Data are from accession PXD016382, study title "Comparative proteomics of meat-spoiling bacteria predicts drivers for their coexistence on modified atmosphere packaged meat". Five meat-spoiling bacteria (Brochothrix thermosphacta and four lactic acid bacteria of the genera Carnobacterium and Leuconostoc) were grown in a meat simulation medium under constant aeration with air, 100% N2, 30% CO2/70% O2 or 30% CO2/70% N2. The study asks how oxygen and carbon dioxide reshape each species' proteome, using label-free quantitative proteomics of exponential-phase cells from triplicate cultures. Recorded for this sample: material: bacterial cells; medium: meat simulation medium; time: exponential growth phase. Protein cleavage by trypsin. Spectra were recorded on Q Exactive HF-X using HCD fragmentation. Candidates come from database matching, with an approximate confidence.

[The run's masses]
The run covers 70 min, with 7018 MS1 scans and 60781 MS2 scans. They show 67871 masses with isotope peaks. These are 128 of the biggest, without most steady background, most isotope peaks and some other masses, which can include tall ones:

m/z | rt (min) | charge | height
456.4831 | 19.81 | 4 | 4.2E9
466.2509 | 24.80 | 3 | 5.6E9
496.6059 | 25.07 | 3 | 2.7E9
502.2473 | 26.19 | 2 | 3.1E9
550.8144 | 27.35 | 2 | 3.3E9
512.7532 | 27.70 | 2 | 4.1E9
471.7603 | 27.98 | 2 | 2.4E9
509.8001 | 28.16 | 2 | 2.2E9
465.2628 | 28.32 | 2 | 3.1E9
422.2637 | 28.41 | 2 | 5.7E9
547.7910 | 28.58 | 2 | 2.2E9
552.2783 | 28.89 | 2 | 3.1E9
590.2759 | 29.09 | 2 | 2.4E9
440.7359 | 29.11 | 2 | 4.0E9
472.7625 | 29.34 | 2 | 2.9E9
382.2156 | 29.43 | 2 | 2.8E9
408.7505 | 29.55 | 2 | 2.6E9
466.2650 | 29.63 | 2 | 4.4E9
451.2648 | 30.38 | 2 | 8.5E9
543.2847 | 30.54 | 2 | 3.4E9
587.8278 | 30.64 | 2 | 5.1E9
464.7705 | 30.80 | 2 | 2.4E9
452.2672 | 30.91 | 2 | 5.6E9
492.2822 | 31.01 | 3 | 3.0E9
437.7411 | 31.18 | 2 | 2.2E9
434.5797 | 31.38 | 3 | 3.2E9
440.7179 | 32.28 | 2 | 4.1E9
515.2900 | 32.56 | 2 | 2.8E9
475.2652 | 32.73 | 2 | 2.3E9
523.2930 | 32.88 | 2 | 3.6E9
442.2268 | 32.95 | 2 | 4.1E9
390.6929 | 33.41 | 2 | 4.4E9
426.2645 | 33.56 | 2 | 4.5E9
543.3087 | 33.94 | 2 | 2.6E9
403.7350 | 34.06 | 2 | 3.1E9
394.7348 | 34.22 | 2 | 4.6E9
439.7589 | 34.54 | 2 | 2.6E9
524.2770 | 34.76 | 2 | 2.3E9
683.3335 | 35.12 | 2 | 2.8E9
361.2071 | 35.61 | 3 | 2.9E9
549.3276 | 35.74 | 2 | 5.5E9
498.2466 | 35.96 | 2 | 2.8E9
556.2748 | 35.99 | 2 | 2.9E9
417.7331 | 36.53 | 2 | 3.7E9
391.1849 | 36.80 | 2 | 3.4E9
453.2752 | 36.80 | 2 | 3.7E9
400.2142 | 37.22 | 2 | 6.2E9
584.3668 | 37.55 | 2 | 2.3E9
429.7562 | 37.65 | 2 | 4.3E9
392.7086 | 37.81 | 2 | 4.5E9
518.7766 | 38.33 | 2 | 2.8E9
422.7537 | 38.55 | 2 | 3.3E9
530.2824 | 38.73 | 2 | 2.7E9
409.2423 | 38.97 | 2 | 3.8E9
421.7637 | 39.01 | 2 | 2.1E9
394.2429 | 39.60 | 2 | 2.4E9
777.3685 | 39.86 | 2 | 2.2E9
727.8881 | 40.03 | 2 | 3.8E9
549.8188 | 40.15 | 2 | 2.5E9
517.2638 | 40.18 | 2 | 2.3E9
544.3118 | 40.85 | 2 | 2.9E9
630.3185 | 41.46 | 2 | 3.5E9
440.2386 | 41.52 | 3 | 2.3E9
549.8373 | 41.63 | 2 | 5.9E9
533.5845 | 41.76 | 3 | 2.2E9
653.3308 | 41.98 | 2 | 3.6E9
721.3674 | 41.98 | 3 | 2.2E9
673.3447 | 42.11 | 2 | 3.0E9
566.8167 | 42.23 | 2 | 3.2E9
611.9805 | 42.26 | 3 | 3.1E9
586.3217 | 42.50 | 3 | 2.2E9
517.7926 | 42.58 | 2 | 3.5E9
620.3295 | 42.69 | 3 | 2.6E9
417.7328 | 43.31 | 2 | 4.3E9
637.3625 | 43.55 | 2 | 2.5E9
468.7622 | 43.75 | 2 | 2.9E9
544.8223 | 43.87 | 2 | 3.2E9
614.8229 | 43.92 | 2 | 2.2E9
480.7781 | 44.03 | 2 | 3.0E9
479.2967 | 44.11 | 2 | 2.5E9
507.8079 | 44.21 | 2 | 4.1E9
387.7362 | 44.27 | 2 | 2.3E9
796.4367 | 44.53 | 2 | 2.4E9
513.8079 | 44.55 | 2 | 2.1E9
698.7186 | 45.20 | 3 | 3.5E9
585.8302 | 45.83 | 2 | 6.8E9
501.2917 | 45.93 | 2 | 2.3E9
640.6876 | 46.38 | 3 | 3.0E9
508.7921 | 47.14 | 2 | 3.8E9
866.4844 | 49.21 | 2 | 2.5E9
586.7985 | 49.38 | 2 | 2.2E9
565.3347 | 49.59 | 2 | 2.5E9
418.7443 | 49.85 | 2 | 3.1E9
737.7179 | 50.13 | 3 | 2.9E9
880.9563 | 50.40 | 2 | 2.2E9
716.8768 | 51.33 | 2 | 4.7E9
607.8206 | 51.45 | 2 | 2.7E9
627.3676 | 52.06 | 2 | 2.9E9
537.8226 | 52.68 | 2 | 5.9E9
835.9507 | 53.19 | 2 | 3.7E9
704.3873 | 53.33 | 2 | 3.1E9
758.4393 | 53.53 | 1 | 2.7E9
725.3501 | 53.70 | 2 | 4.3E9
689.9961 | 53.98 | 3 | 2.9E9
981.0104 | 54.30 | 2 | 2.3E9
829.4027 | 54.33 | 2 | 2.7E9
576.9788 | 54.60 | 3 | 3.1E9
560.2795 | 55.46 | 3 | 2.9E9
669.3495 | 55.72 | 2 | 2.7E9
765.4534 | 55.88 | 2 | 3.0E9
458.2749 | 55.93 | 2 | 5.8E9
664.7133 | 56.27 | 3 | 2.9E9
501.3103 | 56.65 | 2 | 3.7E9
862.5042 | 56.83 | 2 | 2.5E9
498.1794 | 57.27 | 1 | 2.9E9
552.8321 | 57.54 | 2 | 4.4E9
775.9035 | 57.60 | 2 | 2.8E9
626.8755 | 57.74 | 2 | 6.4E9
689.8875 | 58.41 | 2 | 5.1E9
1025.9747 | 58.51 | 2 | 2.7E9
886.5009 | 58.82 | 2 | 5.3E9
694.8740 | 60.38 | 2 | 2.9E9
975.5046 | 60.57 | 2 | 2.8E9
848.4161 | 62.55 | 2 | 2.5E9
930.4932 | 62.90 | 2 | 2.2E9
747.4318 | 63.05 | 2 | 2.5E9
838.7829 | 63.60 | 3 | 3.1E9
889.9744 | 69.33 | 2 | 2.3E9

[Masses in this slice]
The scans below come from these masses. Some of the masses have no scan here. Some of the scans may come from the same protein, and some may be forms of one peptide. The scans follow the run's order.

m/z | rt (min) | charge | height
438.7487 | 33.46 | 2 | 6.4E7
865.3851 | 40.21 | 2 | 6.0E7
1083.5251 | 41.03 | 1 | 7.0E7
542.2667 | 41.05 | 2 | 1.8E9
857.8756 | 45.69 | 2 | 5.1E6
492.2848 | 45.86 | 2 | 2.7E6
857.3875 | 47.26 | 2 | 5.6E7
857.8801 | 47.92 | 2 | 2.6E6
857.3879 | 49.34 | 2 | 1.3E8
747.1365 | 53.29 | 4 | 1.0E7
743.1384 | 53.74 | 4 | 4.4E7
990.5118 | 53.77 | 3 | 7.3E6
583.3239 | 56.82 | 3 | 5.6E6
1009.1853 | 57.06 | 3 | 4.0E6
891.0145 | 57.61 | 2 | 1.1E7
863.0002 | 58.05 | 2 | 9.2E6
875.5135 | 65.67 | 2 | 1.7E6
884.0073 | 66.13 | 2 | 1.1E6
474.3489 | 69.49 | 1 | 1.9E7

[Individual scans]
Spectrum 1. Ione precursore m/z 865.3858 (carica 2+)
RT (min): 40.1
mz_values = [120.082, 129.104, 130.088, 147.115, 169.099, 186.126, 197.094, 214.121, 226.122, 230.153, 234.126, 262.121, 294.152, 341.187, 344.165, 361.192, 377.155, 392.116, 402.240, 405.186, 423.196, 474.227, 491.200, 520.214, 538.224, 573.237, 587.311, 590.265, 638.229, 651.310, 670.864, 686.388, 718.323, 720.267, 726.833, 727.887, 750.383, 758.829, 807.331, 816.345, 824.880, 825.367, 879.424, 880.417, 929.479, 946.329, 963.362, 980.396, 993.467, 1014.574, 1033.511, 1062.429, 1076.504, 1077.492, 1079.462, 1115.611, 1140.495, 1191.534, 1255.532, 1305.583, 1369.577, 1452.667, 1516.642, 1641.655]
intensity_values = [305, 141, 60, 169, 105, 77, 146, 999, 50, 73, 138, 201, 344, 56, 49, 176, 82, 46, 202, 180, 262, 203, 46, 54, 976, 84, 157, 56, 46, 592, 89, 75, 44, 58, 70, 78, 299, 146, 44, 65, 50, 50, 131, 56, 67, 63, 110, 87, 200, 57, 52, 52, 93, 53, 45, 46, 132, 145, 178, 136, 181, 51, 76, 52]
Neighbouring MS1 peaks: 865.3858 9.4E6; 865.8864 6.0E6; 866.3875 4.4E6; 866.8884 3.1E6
Leading candidate: VNFNDM(+15.99)NEVIDEM(+15.99)K - 99%
Source protein: Alcohol dehydrogenase (adhP, A0AB35G155)
Peak labels: b2 (214.121) | y4 (538.224) | y5 (651.310) | y2 (294.152) | immonium F (120.082) | y6 (750.383) | y3 (423.196) | y4-CH4SO (474.227) | internal NF (262.121) | y8 (993.467) | y11 (1369.577) | y3-H2O (405.186) | y10 (1255.532) | b3 (361.192) | y1 (147.115) | y5-CH4SO (587.311) | b2-NH3 (197.094) | y12^2+ (758.829) | y10-CH4SO (1191.534) | y1-H2O (129.104) | internal NF-CO (234.126) | y11-CH4SO (1305.583) | y7 (879.424) | b8-NH3 (963.362) | y9-CH4SO (1076.504) | b8 (980.396) | b5-NH3 (573.237) | a2 (186.126) | y12 (1516.642) | y2-CH4SO (230.153) | y12-CH4SO^2+ (726.833) | y1-NH3 (130.088) | b5 (590.265) | y4-H2O (520.214) | b9-NH3 (1062.429) | b3-NH3 (344.165) | internal DEM(+15.99) (392.116) | b9 (1079.462) | y13-NH3^2+ (807.331)

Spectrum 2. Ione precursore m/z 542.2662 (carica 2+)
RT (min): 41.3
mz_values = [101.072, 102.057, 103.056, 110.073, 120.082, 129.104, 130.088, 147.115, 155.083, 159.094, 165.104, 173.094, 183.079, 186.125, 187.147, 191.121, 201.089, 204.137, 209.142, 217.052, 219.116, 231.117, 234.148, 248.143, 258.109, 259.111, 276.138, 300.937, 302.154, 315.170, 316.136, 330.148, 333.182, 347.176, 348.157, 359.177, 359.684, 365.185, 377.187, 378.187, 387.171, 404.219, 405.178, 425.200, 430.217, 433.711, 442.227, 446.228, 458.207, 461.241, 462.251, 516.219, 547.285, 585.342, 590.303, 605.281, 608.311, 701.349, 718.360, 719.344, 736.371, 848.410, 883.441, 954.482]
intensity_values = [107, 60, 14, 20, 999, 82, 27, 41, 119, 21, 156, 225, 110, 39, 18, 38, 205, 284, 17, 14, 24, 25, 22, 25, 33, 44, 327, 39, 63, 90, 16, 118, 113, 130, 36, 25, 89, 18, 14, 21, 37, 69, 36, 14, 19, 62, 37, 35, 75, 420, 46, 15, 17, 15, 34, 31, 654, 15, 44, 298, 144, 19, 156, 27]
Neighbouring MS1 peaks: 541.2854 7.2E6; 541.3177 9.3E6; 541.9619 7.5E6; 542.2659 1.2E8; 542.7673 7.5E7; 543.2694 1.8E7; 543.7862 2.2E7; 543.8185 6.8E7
Leading candidate: EAFQFGAEGK - 99%
Source protein: Alcohol dehydrogenase (adhP, A0AB35G155)
Peak labels: immonium F (120.082) | y6 (608.311) | y5 (461.241) | internal FQ (276.138) | y7-NH3 (719.344) | y2 (204.137) | a2 (173.094) | b2 (201.089) | y8 (883.441) | y7 (736.371) | internal AFQ (347.176) | b3-H2O (330.148) | y3 (333.182) | b2-H2O (183.079) | immonium Q (101.072) | y3-H2O (315.170) | y7-H2O^2+ (359.684) | y1-H2O (129.104) | b4-H2O (458.207) | y4 (404.219) | y8-NH3^2+ (433.711) | a1 (102.057) | y7-H2O (718.360) | y1 (147.115) | y2-H2O (186.125) | internal AF-CO (191.121) | y8^2+ (442.227) | b3 (348.157) | y6-H2O (590.303) | b5-H2O (605.281) | y9 (954.482) | y1-NH3 (130.088) | internal FQ-CO (248.143) | internal AF (219.116)

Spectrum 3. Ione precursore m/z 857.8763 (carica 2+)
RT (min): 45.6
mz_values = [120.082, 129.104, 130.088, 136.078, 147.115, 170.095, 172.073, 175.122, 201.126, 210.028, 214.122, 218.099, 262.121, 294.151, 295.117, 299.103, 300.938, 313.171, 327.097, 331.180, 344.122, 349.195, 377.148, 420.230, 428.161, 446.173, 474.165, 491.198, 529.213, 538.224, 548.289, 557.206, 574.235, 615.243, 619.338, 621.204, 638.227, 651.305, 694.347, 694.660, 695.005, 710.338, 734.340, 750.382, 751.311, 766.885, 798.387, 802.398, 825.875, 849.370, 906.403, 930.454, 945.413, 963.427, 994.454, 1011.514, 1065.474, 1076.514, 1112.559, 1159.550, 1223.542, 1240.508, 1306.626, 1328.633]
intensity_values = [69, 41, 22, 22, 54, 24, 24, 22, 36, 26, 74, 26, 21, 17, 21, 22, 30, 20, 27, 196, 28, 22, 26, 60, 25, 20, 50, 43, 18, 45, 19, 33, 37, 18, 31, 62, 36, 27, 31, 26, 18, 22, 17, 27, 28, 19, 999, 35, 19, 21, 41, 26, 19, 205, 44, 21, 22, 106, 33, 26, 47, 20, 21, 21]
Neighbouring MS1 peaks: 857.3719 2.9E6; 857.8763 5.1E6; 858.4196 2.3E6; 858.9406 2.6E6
Compared with scan 1, this peptide measures about 15.02 Da lighter. Shared peaks include that scan's b2, y1, y2, y4, y5 and y6. Moved by the same mass, divided by the ion's charge: that scan's y10 to 1240.508, y12^2+ to 751.311.
Leading candidate: VNFNDMN(+0.98)EVIDEM(+15.99)K - 85%; or none of these - 15%
Source protein: Alcohol dehydrogenase (adhP, A0AB35G155)
Peak labels: b2 (214.122) | immonium F (120.082) | y1 (147.115) | y4 (538.224) | y8 (994.454) | y1-H2O (129.104) | y12^2+ (751.311) | y6 (750.382) | y5 (651.305) | y8-CH4SO (930.454) | y1-NH3 (130.088) | prec-NH3^2+ (849.370) | y10 (1240.508) | prec-CH4SO^2+ (825.875) | y2 (294.151)

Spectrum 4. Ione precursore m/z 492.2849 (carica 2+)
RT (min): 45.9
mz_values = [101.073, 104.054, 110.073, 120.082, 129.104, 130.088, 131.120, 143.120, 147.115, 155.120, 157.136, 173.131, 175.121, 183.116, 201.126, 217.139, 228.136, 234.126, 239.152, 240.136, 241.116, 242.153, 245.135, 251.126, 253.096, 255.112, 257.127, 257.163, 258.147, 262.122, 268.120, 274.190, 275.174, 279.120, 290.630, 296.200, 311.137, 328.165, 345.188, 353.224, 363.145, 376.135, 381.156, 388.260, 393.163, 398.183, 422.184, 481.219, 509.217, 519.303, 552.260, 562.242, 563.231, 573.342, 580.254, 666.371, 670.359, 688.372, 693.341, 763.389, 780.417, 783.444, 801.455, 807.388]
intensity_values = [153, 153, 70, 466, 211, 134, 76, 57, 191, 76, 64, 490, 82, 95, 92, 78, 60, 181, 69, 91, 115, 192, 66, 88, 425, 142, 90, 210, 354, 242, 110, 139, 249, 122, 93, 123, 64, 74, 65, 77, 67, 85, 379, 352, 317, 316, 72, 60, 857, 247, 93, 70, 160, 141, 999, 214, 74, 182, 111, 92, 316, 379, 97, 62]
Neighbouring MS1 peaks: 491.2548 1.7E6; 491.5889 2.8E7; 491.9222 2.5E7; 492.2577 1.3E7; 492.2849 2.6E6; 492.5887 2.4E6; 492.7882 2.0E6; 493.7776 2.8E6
Leading candidate: no reliable match

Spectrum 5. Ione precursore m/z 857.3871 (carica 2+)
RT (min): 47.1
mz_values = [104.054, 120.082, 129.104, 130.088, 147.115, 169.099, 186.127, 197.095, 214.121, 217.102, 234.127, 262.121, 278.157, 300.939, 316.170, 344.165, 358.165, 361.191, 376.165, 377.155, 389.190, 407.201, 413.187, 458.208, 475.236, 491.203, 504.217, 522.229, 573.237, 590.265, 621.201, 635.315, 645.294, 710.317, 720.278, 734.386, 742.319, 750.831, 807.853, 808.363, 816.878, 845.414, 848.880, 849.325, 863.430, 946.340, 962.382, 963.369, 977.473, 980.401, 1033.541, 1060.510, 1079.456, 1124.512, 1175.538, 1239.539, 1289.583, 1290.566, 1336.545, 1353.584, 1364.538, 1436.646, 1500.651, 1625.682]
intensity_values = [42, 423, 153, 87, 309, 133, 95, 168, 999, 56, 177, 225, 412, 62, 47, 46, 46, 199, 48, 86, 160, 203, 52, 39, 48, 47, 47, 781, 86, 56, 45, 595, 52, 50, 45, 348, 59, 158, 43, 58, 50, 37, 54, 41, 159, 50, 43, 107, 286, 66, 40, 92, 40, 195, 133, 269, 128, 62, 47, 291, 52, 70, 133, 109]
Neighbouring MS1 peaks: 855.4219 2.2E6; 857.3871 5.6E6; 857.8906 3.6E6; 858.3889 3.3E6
Relative to scan 1, the neutral mass is about 16.00 Da lighter. The peaks in common include that scan's b2, b3, b5, b9 and y1. Moved by the same mass: that scan's y2 to 278.157, y3 to 407.201, y4 to 522.229, y5 to 635.315, y6 to 734.386.
Leading candidate: VNFNDM(+15.99)NEVIDEMK - 99%
Source protein: Alcohol dehydrogenase (adhP, A0AB35G155)
Peak labels: b2 (214.121) | y4 (522.229) | y5 (635.315) | immonium F (120.082) | y2 (278.157) | y6 (734.386) | y1 (147.115) | y11 (1353.584) | y8 (977.473) | y10 (1239.539) | internal NF (262.121) | y3 (407.201) | b3 (361.191) | y9 (1124.512) | internal NF-CO (234.127) | b2-NH3 (197.095) | y3-H2O (389.190) | y7 (863.430) | y12^2+ (750.831) | y1-H2O (129.104) | y12 (1500.651) | y10-CH4SO (1175.538) | y11-CH4SO (1289.583) | b8-NH3 (963.369) | a2 (186.127) | y9-CH4SO (1060.510) | y1-NH3 (130.088) | b5-NH3 (573.237) | y12-CH4SO (1436.646) | y12-NH3^2+ (742.319) | b5 (590.265) | prec-NH3^2+ (848.880) | internal NFN (376.165) | b4 (475.236) | y4-H2O (504.217) | y11-NH3 (1336.545) | b3-NH3 (344.165) | internal IDE (358.165) | b6-NH3 (720.278) | y13^2+ (807.853) | b8-H2O (962.382) | immonium M (104.054) | b9 (1079.456) | b4-NH3 (458.208) | y7-H2O (845.414)

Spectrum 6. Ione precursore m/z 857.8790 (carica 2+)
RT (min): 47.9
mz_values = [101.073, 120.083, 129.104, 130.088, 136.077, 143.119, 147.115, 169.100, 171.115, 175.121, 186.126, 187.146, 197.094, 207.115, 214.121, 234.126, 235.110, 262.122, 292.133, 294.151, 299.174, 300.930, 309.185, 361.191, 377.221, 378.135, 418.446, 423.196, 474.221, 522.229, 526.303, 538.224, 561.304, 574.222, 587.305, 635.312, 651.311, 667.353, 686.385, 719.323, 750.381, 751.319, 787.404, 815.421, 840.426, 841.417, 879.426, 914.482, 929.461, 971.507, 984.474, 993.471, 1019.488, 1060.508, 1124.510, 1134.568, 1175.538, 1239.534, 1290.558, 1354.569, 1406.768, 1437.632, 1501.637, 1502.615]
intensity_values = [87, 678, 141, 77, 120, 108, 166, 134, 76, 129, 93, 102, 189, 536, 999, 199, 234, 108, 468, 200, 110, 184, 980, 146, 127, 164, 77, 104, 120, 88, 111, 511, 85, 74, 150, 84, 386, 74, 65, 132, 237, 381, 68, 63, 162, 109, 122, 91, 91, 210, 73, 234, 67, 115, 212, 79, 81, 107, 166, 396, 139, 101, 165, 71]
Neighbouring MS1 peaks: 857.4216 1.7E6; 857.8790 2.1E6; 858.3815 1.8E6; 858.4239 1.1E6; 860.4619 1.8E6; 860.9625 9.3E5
Same precursor as scan 3, but 2 min later. A modification may sit on another residue here, which would move the fragments between the two sites. Shared peaks include that scan's b2, y1, y2, y4, y5, y6 and y12^2+.
Leading candidate: VNFN(+0.98)DMNEVIDEM(+15.99)K - 99%
Source protein: Alcohol dehydrogenase (adhP, A0AB35G155)
Peak labels: b2 (214.121) | immonium F (120.083) | y4 (538.224) | y11 (1354.569) | y5 (651.311) | y12^2+ (751.319) | y6 (750.381) | y8 (993.471) | y9 (1124.510) | y2 (294.151) | internal NF-CO (234.126) | b2-NH3 (197.094) | y1 (147.115) | y12 (1501.637) | internal FN(+0.98)D (378.135) | b3 (361.191) | y1-H2O (129.104) | y12-CH4SO^2+ (719.323) | y7 (879.426) | y4-CH4SO (474.221) | y9-CH4SO (1060.508) | internal NF (262.122) | y10 (1239.534) | y3 (423.196) | y12-CH4SO (1437.632) | a2 (186.126) | y10-CH4SO (1175.538) | y1-NH3 (130.088) | b5-NH3 (574.222) | y7-CH4SO (815.421)

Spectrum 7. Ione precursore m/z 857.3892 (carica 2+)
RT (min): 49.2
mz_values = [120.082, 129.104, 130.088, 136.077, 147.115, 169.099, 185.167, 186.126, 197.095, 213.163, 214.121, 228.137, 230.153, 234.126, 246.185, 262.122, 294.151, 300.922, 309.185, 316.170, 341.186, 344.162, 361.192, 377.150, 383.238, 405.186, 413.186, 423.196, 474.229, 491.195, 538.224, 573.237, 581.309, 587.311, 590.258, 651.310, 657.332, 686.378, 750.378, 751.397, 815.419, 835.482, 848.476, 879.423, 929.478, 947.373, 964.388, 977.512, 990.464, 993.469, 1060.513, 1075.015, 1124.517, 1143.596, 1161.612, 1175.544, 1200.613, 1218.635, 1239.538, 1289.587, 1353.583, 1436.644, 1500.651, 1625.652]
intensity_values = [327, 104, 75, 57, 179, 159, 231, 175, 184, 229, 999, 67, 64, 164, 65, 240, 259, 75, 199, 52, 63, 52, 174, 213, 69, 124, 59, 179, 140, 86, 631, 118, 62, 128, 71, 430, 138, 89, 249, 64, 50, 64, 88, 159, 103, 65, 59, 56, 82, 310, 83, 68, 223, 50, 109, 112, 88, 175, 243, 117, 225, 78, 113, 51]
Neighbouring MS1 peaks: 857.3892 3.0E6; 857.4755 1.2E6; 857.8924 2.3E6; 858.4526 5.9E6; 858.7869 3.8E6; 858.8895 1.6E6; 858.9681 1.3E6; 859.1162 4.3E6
The same precursor as scan 5, but 2 min later. A modification may sit on another residue here, which would move the fragments between the two sites. Recurring here: that scan's b2, b3, b5, y1, y9, y10, y11 and y12.
Leading candidate: VNFNDMNEVIDEM(+15.99)K - 99%
Source protein: Alcohol dehydrogenase (adhP, A0AB35G155)
Peak labels: b2 (214.121) | y4 (538.224) | y5 (651.310) | immonium F (120.082) | y8 (993.469) | y2 (294.151) | y6 (750.378) | y10 (1239.538) | internal NF (262.122) | internal VI-CO (185.167) | internal VI (213.163) | y11 (1353.583) | y9 (1124.517) | internal FND (377.150) | b2-NH3 (197.095) | y1 (147.115) | y3 (423.196) | a2 (186.126) | b3 (361.192) | internal NF-CO (234.126) | y7 (879.423) | y4-CH4SO (474.229) | y5-CH4SO (587.311) | y3-H2O (405.186) | b5-NH3 (573.237) | y11-CH4SO (1289.587) | y12 (1500.651) | y10-CH4SO (1175.544) | y1-H2O (129.104) | y6-CH4SO (686.378) | internal NFND (491.195) | y9-CH4SO (1060.513) | y1-NH3 (130.088) | b5 (590.258) | b8-NH3 (947.373) | y2-CH4SO (230.153) | b8 (964.388) | b3-NH3 (344.162) | y7-CH4SO (815.419)

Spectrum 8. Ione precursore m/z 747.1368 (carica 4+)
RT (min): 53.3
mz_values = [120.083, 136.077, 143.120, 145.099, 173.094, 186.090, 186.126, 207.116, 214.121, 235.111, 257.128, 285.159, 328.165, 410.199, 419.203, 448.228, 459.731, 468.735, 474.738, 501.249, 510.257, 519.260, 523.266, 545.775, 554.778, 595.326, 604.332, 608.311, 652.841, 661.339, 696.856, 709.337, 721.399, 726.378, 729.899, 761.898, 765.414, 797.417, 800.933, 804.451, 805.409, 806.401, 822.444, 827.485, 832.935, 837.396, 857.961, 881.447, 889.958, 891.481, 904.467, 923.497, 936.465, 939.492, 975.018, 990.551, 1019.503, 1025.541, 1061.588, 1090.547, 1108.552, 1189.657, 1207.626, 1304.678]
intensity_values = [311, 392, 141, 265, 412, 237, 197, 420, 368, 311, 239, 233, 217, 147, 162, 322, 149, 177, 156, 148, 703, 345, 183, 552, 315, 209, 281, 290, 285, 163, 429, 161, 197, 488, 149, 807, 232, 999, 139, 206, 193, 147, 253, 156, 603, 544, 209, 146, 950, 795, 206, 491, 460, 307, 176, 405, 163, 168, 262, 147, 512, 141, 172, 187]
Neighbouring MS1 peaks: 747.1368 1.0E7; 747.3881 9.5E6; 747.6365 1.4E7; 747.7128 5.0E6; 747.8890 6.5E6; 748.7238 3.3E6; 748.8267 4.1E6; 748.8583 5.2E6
Leading candidate: ATGGVHN(+0.98)AQVTAVNAAAFDQAVSSLRPM(+15.99)GK - 90%
Source protein: Alcohol dehydrogenase (adhP, A0AB35G155)
Peak labels: y15^2+ (797.417) | y17^2+ (889.958) | y14^2+ (761.898) | y8 (891.481) | b11-H2O^2+ (510.257) | y16^2+ (832.935) | b12-H2O^2+ (545.775) | b9 (837.396) | b12 (1108.552) | y13^2+ (726.378) | b10 (936.465) | b15^2+ (696.856) | b2 (173.094) | y9 (990.551) | internal VN (214.121) | b11^2+ (519.260) | y4 (448.228) | b12^2+ (554.778) | immonium F (120.083) | y18^2+ (939.492) | y12^2+ (652.841) | y5 (604.332) | a2 (145.099) | y10 (1061.588) | internal NAA (257.128) | internal NA (186.090) | internal AVN (285.159) | y15-CH4SO^2+ (765.414) | internal NAAA (328.165) | y11^2+ (595.326) | y17-CH4SO^2+ (857.961) | y7 (804.451) | y2-H2O (186.126) | y12 (1304.678) | b6 (523.266) | b10^2+ (468.735) | y19^2+ (975.018) | b13 (1207.626) | y20^2+ (1025.541) | b14^2+ (661.339) | b11-H2O (1019.503) | b9^2+ (419.203) | b8 (709.337) | y8-CH4SO (827.485) | b10-H2O^2+ (459.731) | y14-CH4SO^2+ (729.899) | b12-H2O (1090.547) | b9-H2O^2+ (410.199) | y17-NH3^2+ (881.447) | y11 (1189.657) | y16-CH4SO^2+ (800.933)

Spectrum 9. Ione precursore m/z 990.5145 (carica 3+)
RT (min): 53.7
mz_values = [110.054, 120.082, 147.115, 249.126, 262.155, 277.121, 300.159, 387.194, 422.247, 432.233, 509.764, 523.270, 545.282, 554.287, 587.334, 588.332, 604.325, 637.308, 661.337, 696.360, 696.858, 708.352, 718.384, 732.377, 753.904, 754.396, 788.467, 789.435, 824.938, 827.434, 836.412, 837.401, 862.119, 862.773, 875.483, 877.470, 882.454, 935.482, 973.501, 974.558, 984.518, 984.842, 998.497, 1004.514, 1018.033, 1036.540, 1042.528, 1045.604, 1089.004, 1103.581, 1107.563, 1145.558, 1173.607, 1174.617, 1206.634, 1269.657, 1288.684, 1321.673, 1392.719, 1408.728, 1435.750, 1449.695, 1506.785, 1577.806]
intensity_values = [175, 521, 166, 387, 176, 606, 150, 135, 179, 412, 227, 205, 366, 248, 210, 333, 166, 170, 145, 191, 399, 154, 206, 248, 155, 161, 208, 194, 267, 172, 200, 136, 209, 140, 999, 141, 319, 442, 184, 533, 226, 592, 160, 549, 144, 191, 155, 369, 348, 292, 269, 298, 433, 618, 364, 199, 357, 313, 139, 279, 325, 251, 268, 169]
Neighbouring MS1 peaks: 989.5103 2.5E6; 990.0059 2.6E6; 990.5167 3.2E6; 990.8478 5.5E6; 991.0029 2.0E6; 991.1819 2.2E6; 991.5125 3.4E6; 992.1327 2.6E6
Relative to scan 8, the neutral mass is about 16.00 Da lighter. Recurring here: that scan's b6, b14^2+ and b15^2+. Moved by the same mass: that scan's y4 to 432.233, y5 to 588.332, y7 to 788.467, y8 to 875.483, y9 to 974.558.
Leading candidate: ATGGVHNAQVTAVN(+0.98)AAAFDQAVSSLRPMGK - 99%
Source protein: Alcohol dehydrogenase (adhP, A0AB35G155)
Peak labels: y8 (875.483) | prec-NH3^3+ (984.842) | y9 (974.558) | immonium F (120.082) | b10 (935.482) | y4 (432.233) | b15^2+ (696.858) | y10 (1045.604) | b12-H2O^2+ (545.282) | b13 (1206.634) | y12 (1288.684) | y5 (588.332) | y13 (1435.750) | y17^2+ (882.454) | b14 (1321.673) | b12 (1107.563) | y14 (1506.785) | y16^2+ (824.938) | b12^2+ (554.287) | b16^2+ (732.377) | b11-H2O^2+ (509.764) | prec-H2O^3+ (984.518) | y11^2+ (587.334) | y7 (788.467) | y13^2+ (718.384) | b6 (523.270) | b9 (836.412) | b26^2+ (1269.657) | b11 (1036.540) | b7 (637.308) | y15 (1577.806) | y1 (147.115) | b21^2+ (998.497) | y14^2+ (753.904) | b8 (708.352) | b14^2+ (661.337) | y20^2+ (1018.033) | b15 (1392.719) | internal TAVN(+0.98) (387.194)

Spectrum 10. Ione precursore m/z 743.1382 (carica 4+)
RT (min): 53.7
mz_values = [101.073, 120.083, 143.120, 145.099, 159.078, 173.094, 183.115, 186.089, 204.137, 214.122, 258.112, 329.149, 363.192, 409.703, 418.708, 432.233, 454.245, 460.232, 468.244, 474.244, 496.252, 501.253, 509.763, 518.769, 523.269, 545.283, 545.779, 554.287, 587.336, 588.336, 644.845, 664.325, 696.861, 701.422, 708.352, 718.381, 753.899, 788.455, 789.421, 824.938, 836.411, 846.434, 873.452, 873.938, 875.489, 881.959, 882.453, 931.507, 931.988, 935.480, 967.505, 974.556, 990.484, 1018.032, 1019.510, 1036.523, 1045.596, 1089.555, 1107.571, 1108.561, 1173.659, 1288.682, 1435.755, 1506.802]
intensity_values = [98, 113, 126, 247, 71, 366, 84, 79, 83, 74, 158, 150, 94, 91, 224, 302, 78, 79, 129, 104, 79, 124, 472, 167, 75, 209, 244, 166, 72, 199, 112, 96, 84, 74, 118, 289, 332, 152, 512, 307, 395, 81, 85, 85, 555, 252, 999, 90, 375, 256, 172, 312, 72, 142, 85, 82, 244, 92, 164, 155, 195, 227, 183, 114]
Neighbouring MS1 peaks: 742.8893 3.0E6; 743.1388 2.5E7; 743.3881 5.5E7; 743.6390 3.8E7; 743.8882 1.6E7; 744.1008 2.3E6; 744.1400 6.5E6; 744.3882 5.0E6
The same neutral mass as scan 9, at another charge and at about the same time. Shared peaks include scan 9's y12, y13, y13^2+, y14, y14^2+, y16^2+, y17^2+ and y20^2+.
Leading candidate: ATGGVHNAQVTAVN(+0.98)AAAFDQAVSSLRPMGK - 98%
Source protein: Alcohol dehydrogenase (adhP, A0AB35G155)
Peak labels: y17^2+ (882.453) | y8 (875.489) | y15^2+ (789.421) | b11-H2O^2+ (509.763) | b9 (836.411) | y18^2+ (931.988) | b2 (173.094) | y14^2+ (753.899) | y9 (974.556) | y16^2+ (824.938) | y4 (432.233) | y13^2+ (718.381) | b10 (935.480) | a2 (145.099) | b12-NH3^2+ (545.779) | y10 (1045.596) | y12 (1288.682) | b9^2+ (418.708) | b12-H2O^2+ (545.283) | y5 (588.336) | y11 (1173.659) | y13 (1435.755) | y19^2+ (967.505) | b11^2+ (518.769) | b12^2+ (554.287) | b12 (1107.571) | internal N(+0.98)AA (258.112) | y7 (788.455) | internal N(+0.98)AAA (329.149) | y20^2+ (1018.032) | b10^2+ (468.244) | b8 (708.352) | y14 (1506.802) | immonium F (120.083) | y12^2+ (644.845) | immonium Q (101.073) | b12-H2O (1089.555) | b9-H2O^2+ (409.703) | y17-H2O^2+ (873.452) | y17-NH3^2+ (873.938) | b11-NH3 (1019.510) | b15^2+ (696.861) | y2 (204.137) | b11 (1036.523) | internal NA (186.089) | b6 (523.269) | y6 (701.422) | internal GGV (214.122) | y11^2+ (587.336) | internal TG (159.078)

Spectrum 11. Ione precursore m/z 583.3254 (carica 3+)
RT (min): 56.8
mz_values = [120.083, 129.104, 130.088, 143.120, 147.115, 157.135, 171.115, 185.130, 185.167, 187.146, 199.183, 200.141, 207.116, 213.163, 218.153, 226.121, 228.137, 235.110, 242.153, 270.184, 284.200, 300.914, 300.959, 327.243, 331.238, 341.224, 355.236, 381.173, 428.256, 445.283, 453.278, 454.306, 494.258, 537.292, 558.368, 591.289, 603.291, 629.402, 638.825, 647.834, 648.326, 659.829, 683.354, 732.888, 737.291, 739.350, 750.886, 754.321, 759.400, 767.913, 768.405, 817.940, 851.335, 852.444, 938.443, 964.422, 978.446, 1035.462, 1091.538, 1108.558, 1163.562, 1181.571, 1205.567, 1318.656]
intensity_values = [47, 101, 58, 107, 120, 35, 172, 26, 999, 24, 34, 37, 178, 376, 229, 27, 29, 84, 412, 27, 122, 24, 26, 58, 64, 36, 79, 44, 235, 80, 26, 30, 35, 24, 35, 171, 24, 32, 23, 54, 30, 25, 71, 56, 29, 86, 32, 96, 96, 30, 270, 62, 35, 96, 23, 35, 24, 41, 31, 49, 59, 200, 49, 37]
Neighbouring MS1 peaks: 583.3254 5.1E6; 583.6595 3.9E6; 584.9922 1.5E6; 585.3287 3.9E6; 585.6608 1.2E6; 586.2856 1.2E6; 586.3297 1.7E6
Leading candidate: LVAVALPQGDMALNIAK with an aluminium ion in place of three protons (+23.958 Da) (unlocalised) - 90%
Source protein: Alcohol dehydrogenase (adhP, A0AB35G155)
Peak labels: a2 (185.167) | internal AVA (242.153) | b2 (213.163) | y15^2+ (768.405) | y4-NH3 (428.256) | y2 (218.153) | y11 (1181.571) | internal VA (171.115) | y11^2+ (591.289) | b3 (284.200) | y1 (147.115) | internal VA-CO (143.120) | y1-H2O (129.104) | y15-H2O^2+ (759.400) | y4 (445.283) | internal AVAL (355.236) | y13^2+ (683.354) | y3 (331.238) | y16^2+ (817.940) | y11-H2O (1163.562) | y1-NH3 (130.088) | y14^2+ (732.888) | y12^2+ (647.834) | y2-H2O (200.141) | internal LNI (341.224) | y5 (558.368) | internal AL-CO (157.135) | y6 (629.402) | b5 (454.306) | internal LN (228.137) | internal PQ (226.121) | internal VAV (270.184) | internal AL (185.130) | y9-H2O (938.443) | y12-H2O^2+ (638.825)

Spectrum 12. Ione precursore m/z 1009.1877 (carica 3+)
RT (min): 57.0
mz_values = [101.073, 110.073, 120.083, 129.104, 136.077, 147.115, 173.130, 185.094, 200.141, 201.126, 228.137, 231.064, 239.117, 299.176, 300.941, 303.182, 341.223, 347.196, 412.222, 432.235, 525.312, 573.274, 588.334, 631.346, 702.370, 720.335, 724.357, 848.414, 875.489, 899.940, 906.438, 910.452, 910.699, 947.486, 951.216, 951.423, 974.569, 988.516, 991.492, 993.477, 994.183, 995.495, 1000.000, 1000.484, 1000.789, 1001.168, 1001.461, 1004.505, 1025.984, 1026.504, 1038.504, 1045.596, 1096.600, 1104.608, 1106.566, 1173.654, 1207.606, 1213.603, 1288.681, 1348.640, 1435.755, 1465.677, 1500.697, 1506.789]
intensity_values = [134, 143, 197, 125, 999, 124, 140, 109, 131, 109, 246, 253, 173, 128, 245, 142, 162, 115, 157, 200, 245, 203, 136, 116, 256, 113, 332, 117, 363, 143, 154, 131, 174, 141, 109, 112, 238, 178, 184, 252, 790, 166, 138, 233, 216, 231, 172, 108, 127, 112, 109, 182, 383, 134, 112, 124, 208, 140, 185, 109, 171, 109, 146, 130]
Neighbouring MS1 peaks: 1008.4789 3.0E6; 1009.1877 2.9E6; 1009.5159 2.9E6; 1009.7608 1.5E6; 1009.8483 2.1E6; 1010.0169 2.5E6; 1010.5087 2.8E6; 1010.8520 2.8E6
Leading candidate: no reliable match

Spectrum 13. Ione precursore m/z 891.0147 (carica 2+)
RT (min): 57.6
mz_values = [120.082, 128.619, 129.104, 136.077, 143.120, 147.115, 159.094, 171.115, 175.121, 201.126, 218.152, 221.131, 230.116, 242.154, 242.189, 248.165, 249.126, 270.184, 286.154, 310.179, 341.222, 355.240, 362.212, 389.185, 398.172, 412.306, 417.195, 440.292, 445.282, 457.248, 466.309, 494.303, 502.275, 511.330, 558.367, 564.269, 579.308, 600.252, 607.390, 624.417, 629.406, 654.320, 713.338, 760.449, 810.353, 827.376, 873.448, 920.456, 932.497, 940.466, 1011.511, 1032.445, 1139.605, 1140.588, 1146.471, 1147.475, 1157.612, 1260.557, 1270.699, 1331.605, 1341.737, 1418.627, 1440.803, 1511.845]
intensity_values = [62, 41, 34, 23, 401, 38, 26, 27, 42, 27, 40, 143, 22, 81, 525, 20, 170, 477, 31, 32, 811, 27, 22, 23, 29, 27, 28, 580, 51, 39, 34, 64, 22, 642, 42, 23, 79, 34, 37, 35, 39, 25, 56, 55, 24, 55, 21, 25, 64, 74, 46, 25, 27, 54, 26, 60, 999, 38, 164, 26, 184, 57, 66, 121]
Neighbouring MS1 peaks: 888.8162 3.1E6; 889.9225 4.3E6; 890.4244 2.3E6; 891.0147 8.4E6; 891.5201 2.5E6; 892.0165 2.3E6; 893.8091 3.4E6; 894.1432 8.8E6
Relative to scan 11, this peptide measures about 33.06 Da heavier. Recurring here: scan 11's y1, y2, y4, y5 and y6.
Leading candidate: (+57.02)-LVAVALPQGDMALNIAK - 85%; or none of these - 15%
Source protein: Alcohol dehydrogenase (adhP, A0AB35G155)
Peak labels: y11 (1157.612) | b3 (341.222) | b5 (511.330) | b4 (440.292) | a2 (242.189) | b2 (270.184) | a1 (143.120) | y13 (1341.737) | y12 (1270.699) | y15 (1511.845) | internal AVA (242.154) | y11^2+ (579.308) | y14 (1440.803) | y9 (932.497) | y7 (760.449) | y11-NH3 (1140.588) | y4 (445.282) | y5 (558.367) | y2 (218.152) | y6 (629.406) | y1 (147.115) | b6 (624.417) | internal PQGDMA (600.252) | y1-H2O (129.104) | internal PQGD (398.172) | internal AVAL (355.240) | y11-H2O (1139.605) | y2-NH3 (201.126) | b1 (171.115)

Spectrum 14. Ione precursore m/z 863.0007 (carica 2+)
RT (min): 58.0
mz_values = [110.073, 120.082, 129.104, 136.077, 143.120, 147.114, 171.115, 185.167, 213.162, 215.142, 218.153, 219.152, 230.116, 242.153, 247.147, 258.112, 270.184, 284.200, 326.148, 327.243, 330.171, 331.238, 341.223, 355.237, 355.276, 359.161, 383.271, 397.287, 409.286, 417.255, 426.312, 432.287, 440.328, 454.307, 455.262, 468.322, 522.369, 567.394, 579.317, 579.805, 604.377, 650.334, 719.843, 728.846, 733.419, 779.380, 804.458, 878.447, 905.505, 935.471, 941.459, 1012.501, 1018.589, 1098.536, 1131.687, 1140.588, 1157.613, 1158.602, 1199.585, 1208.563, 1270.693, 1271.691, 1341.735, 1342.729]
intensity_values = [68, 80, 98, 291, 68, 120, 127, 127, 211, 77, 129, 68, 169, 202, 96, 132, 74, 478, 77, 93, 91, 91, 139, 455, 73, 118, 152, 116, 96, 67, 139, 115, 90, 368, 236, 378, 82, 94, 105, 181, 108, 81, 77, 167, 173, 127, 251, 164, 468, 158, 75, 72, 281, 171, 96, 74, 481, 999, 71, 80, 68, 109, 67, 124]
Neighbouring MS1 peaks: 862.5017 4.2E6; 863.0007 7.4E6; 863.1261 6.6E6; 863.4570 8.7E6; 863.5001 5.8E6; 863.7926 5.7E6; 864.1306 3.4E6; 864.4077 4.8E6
Compared with scan 11, the neutral mass is about 22.97 Da lighter. Shared peaks include scan 11's b2, b3, b5, y1, y2 and y3. Moved by the same mass, divided by the ion's charge: scan 11's y11 to 1158.602, y11^2+ to 579.805.
Leading candidate: LVAVALPQGDMALN(+0.98)IAK - 60%; or LVAVALPQGDMALNIAK selected as M+1 - 30%; or LVAVALPQ(+0.98)GDMALNIAK - 5%
Source protein: Alcohol dehydrogenase (adhP, A0AB35G155)
Peak labels, taking the likeliest candidate: y11 (1158.602) | b3 (284.200) | internal AVAL (355.237) | b5 (454.307) | b2 (213.162) | internal AVA (242.153) | y11^2+ (579.805) | b4 (383.271) | internal VAVA (341.223) | a5 (426.312) | y2 (218.153) | a2 (185.167) | y13 (1342.729) | y1 (147.114) | y12 (1271.691) | y1-H2O (129.104) | b6 (567.394) | y3 (331.238) | y11-H2O (1140.588) | internal VAV (270.184) | a4 (355.276)

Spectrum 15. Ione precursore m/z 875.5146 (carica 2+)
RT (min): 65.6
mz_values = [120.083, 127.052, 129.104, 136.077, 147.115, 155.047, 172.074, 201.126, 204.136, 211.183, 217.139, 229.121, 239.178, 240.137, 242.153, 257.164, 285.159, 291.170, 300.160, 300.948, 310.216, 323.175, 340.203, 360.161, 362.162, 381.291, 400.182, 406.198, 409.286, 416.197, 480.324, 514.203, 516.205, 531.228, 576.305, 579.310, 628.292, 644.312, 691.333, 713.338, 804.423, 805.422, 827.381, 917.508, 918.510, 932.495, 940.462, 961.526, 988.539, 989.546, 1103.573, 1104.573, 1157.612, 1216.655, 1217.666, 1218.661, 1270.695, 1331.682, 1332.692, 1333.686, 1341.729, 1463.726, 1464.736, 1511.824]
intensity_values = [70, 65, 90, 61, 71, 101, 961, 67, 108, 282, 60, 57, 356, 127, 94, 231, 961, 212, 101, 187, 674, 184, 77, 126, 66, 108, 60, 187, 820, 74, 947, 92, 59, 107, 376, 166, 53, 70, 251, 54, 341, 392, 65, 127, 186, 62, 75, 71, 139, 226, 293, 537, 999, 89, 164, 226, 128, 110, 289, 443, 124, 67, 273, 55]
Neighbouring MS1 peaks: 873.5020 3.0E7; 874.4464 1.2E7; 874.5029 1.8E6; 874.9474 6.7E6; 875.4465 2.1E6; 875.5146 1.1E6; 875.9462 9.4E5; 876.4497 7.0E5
Leading candidate: (+26.02)-LVAVALPQGDMALNIAK - 40%; or none of these - 60%
Source protein: Alcohol dehydrogenase (adhP, A0AB35G155), if the peptide is right
Peak labels: y11 (1157.612) | b5 (480.324) | b4 (409.286) | b3 (310.216) | b2 (239.178) | a2 (211.183) | y11^2+ (579.310) | y12 (1270.695) | y13 (1341.729) | a4 (381.291) | internal AVA (242.153) | y1-H2O (129.104) | y1 (147.115) | y2-NH3 (201.126) | y9 (932.495)

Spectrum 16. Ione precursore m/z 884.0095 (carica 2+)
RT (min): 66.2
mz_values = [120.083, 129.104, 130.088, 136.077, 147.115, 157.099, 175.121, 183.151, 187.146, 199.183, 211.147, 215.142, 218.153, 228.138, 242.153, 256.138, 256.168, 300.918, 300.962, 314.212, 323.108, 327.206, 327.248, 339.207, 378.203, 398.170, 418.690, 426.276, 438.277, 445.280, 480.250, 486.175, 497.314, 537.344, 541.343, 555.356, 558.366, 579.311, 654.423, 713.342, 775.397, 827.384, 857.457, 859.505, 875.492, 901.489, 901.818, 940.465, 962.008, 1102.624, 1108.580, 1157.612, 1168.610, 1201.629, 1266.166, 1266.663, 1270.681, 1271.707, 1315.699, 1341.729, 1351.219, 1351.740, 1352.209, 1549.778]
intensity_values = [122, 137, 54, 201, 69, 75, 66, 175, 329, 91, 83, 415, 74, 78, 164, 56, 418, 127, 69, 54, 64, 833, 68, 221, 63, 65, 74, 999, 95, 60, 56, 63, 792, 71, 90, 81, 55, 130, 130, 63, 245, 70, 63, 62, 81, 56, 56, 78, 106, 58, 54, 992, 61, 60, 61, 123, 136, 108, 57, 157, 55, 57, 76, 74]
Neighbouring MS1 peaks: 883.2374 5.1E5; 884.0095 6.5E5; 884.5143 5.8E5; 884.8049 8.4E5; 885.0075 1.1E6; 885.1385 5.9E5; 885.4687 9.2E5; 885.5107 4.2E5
Relative to scan 13, the neutral mass is about 14.01 Da lighter. Recurring here: that scan's y1, y2, y4, y5, y11, y11^2+ and y13. Shifted by that mass: scan 13's b1 to 157.099, b2 to 256.168, b3 to 327.206, b4 to 426.276, b5 to 497.314.
Leading candidate: (+43.01)-LVAVALPQGDMALNIAK - 90%
Source protein: Alcohol dehydrogenase (adhP, A0AB35G155)
Peak labels: b4 (426.276) | y11 (1157.612) | b3 (327.206) | b5 (497.314) | b2 (256.168) | internal LPQ (339.207) | internal LP-CO (183.151) | internal AVA (242.153) | y13 (1341.729) | a1 (129.104) | y11^2+ (579.311) | y5-NH3 (541.343) | internal LP (211.147) | prec-NH3^2+ (875.492) | internal LN (228.138) | b1 (157.099) | y2 (218.153) | y1 (147.115) | internal PQGD (398.170) | y8-H2O (857.457) | y4 (445.280) | y5 (558.366) | y3-NH3 (314.212) | y1-NH3 (130.088)

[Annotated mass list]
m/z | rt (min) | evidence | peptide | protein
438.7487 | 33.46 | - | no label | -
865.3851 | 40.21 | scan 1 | VNFNDM(+15.99)NEVIDEM(+15.99)K | adhP
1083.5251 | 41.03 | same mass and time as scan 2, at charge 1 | EAFQFGAEGK | adhP
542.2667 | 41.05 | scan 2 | EAFQFGAEGK | adhP
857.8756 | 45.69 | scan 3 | VNFNDMN(+0.98)EVIDEM(+15.99)K | adhP
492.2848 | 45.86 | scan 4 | no label | -
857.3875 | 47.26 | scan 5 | VNFNDM(+15.99)NEVIDEMK | adhP
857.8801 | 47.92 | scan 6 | VNFN(+0.98)DMNEVIDEM(+15.99)K | adhP
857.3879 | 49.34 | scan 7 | VNFNDMNEVIDEM(+15.99)K | adhP
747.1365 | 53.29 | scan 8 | ATGGVHN(+0.98)AQVTAVNAAAFDQAVSSLRPM(+15.99)GK | adhP
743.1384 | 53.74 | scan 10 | ATGGVHNAQVTAVN(+0.98)AAAFDQAVSSLRPMGK | adhP
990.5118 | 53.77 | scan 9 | ATGGVHNAQVTAVN(+0.98)AAAFDQAVSSLRPMGK | adhP
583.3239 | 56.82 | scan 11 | LVAVALPQGDMALNIAK with an aluminium ion in place of three protons (+23.958 Da) (unlocalised) | adhP
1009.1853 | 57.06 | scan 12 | no label | -
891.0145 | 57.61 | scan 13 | (+57.02)-LVAVALPQGDMALNIAK | adhP
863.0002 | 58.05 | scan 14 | LVAVALPQGDMALN(+0.98)IAK (modification uncertain) | adhP
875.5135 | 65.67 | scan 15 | (+26.02)-LVAVALPQGDMALNIAK (only a guess) | adhP, if the peptide is right
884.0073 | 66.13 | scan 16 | (+43.01)-LVAVALPQGDMALNIAK | adhP
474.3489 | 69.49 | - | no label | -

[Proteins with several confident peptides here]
- Scans 1, 2, 3, 5, 6, 7, 8, 9, 10, 11, 13, 14 and 16: 4 peptides of Alcohol dehydrogenase (adhP, A0AB35G155). These scans cover residues 239-285, 306-315 and 323-336 of its 351 residues. Scan 15 may belong here too.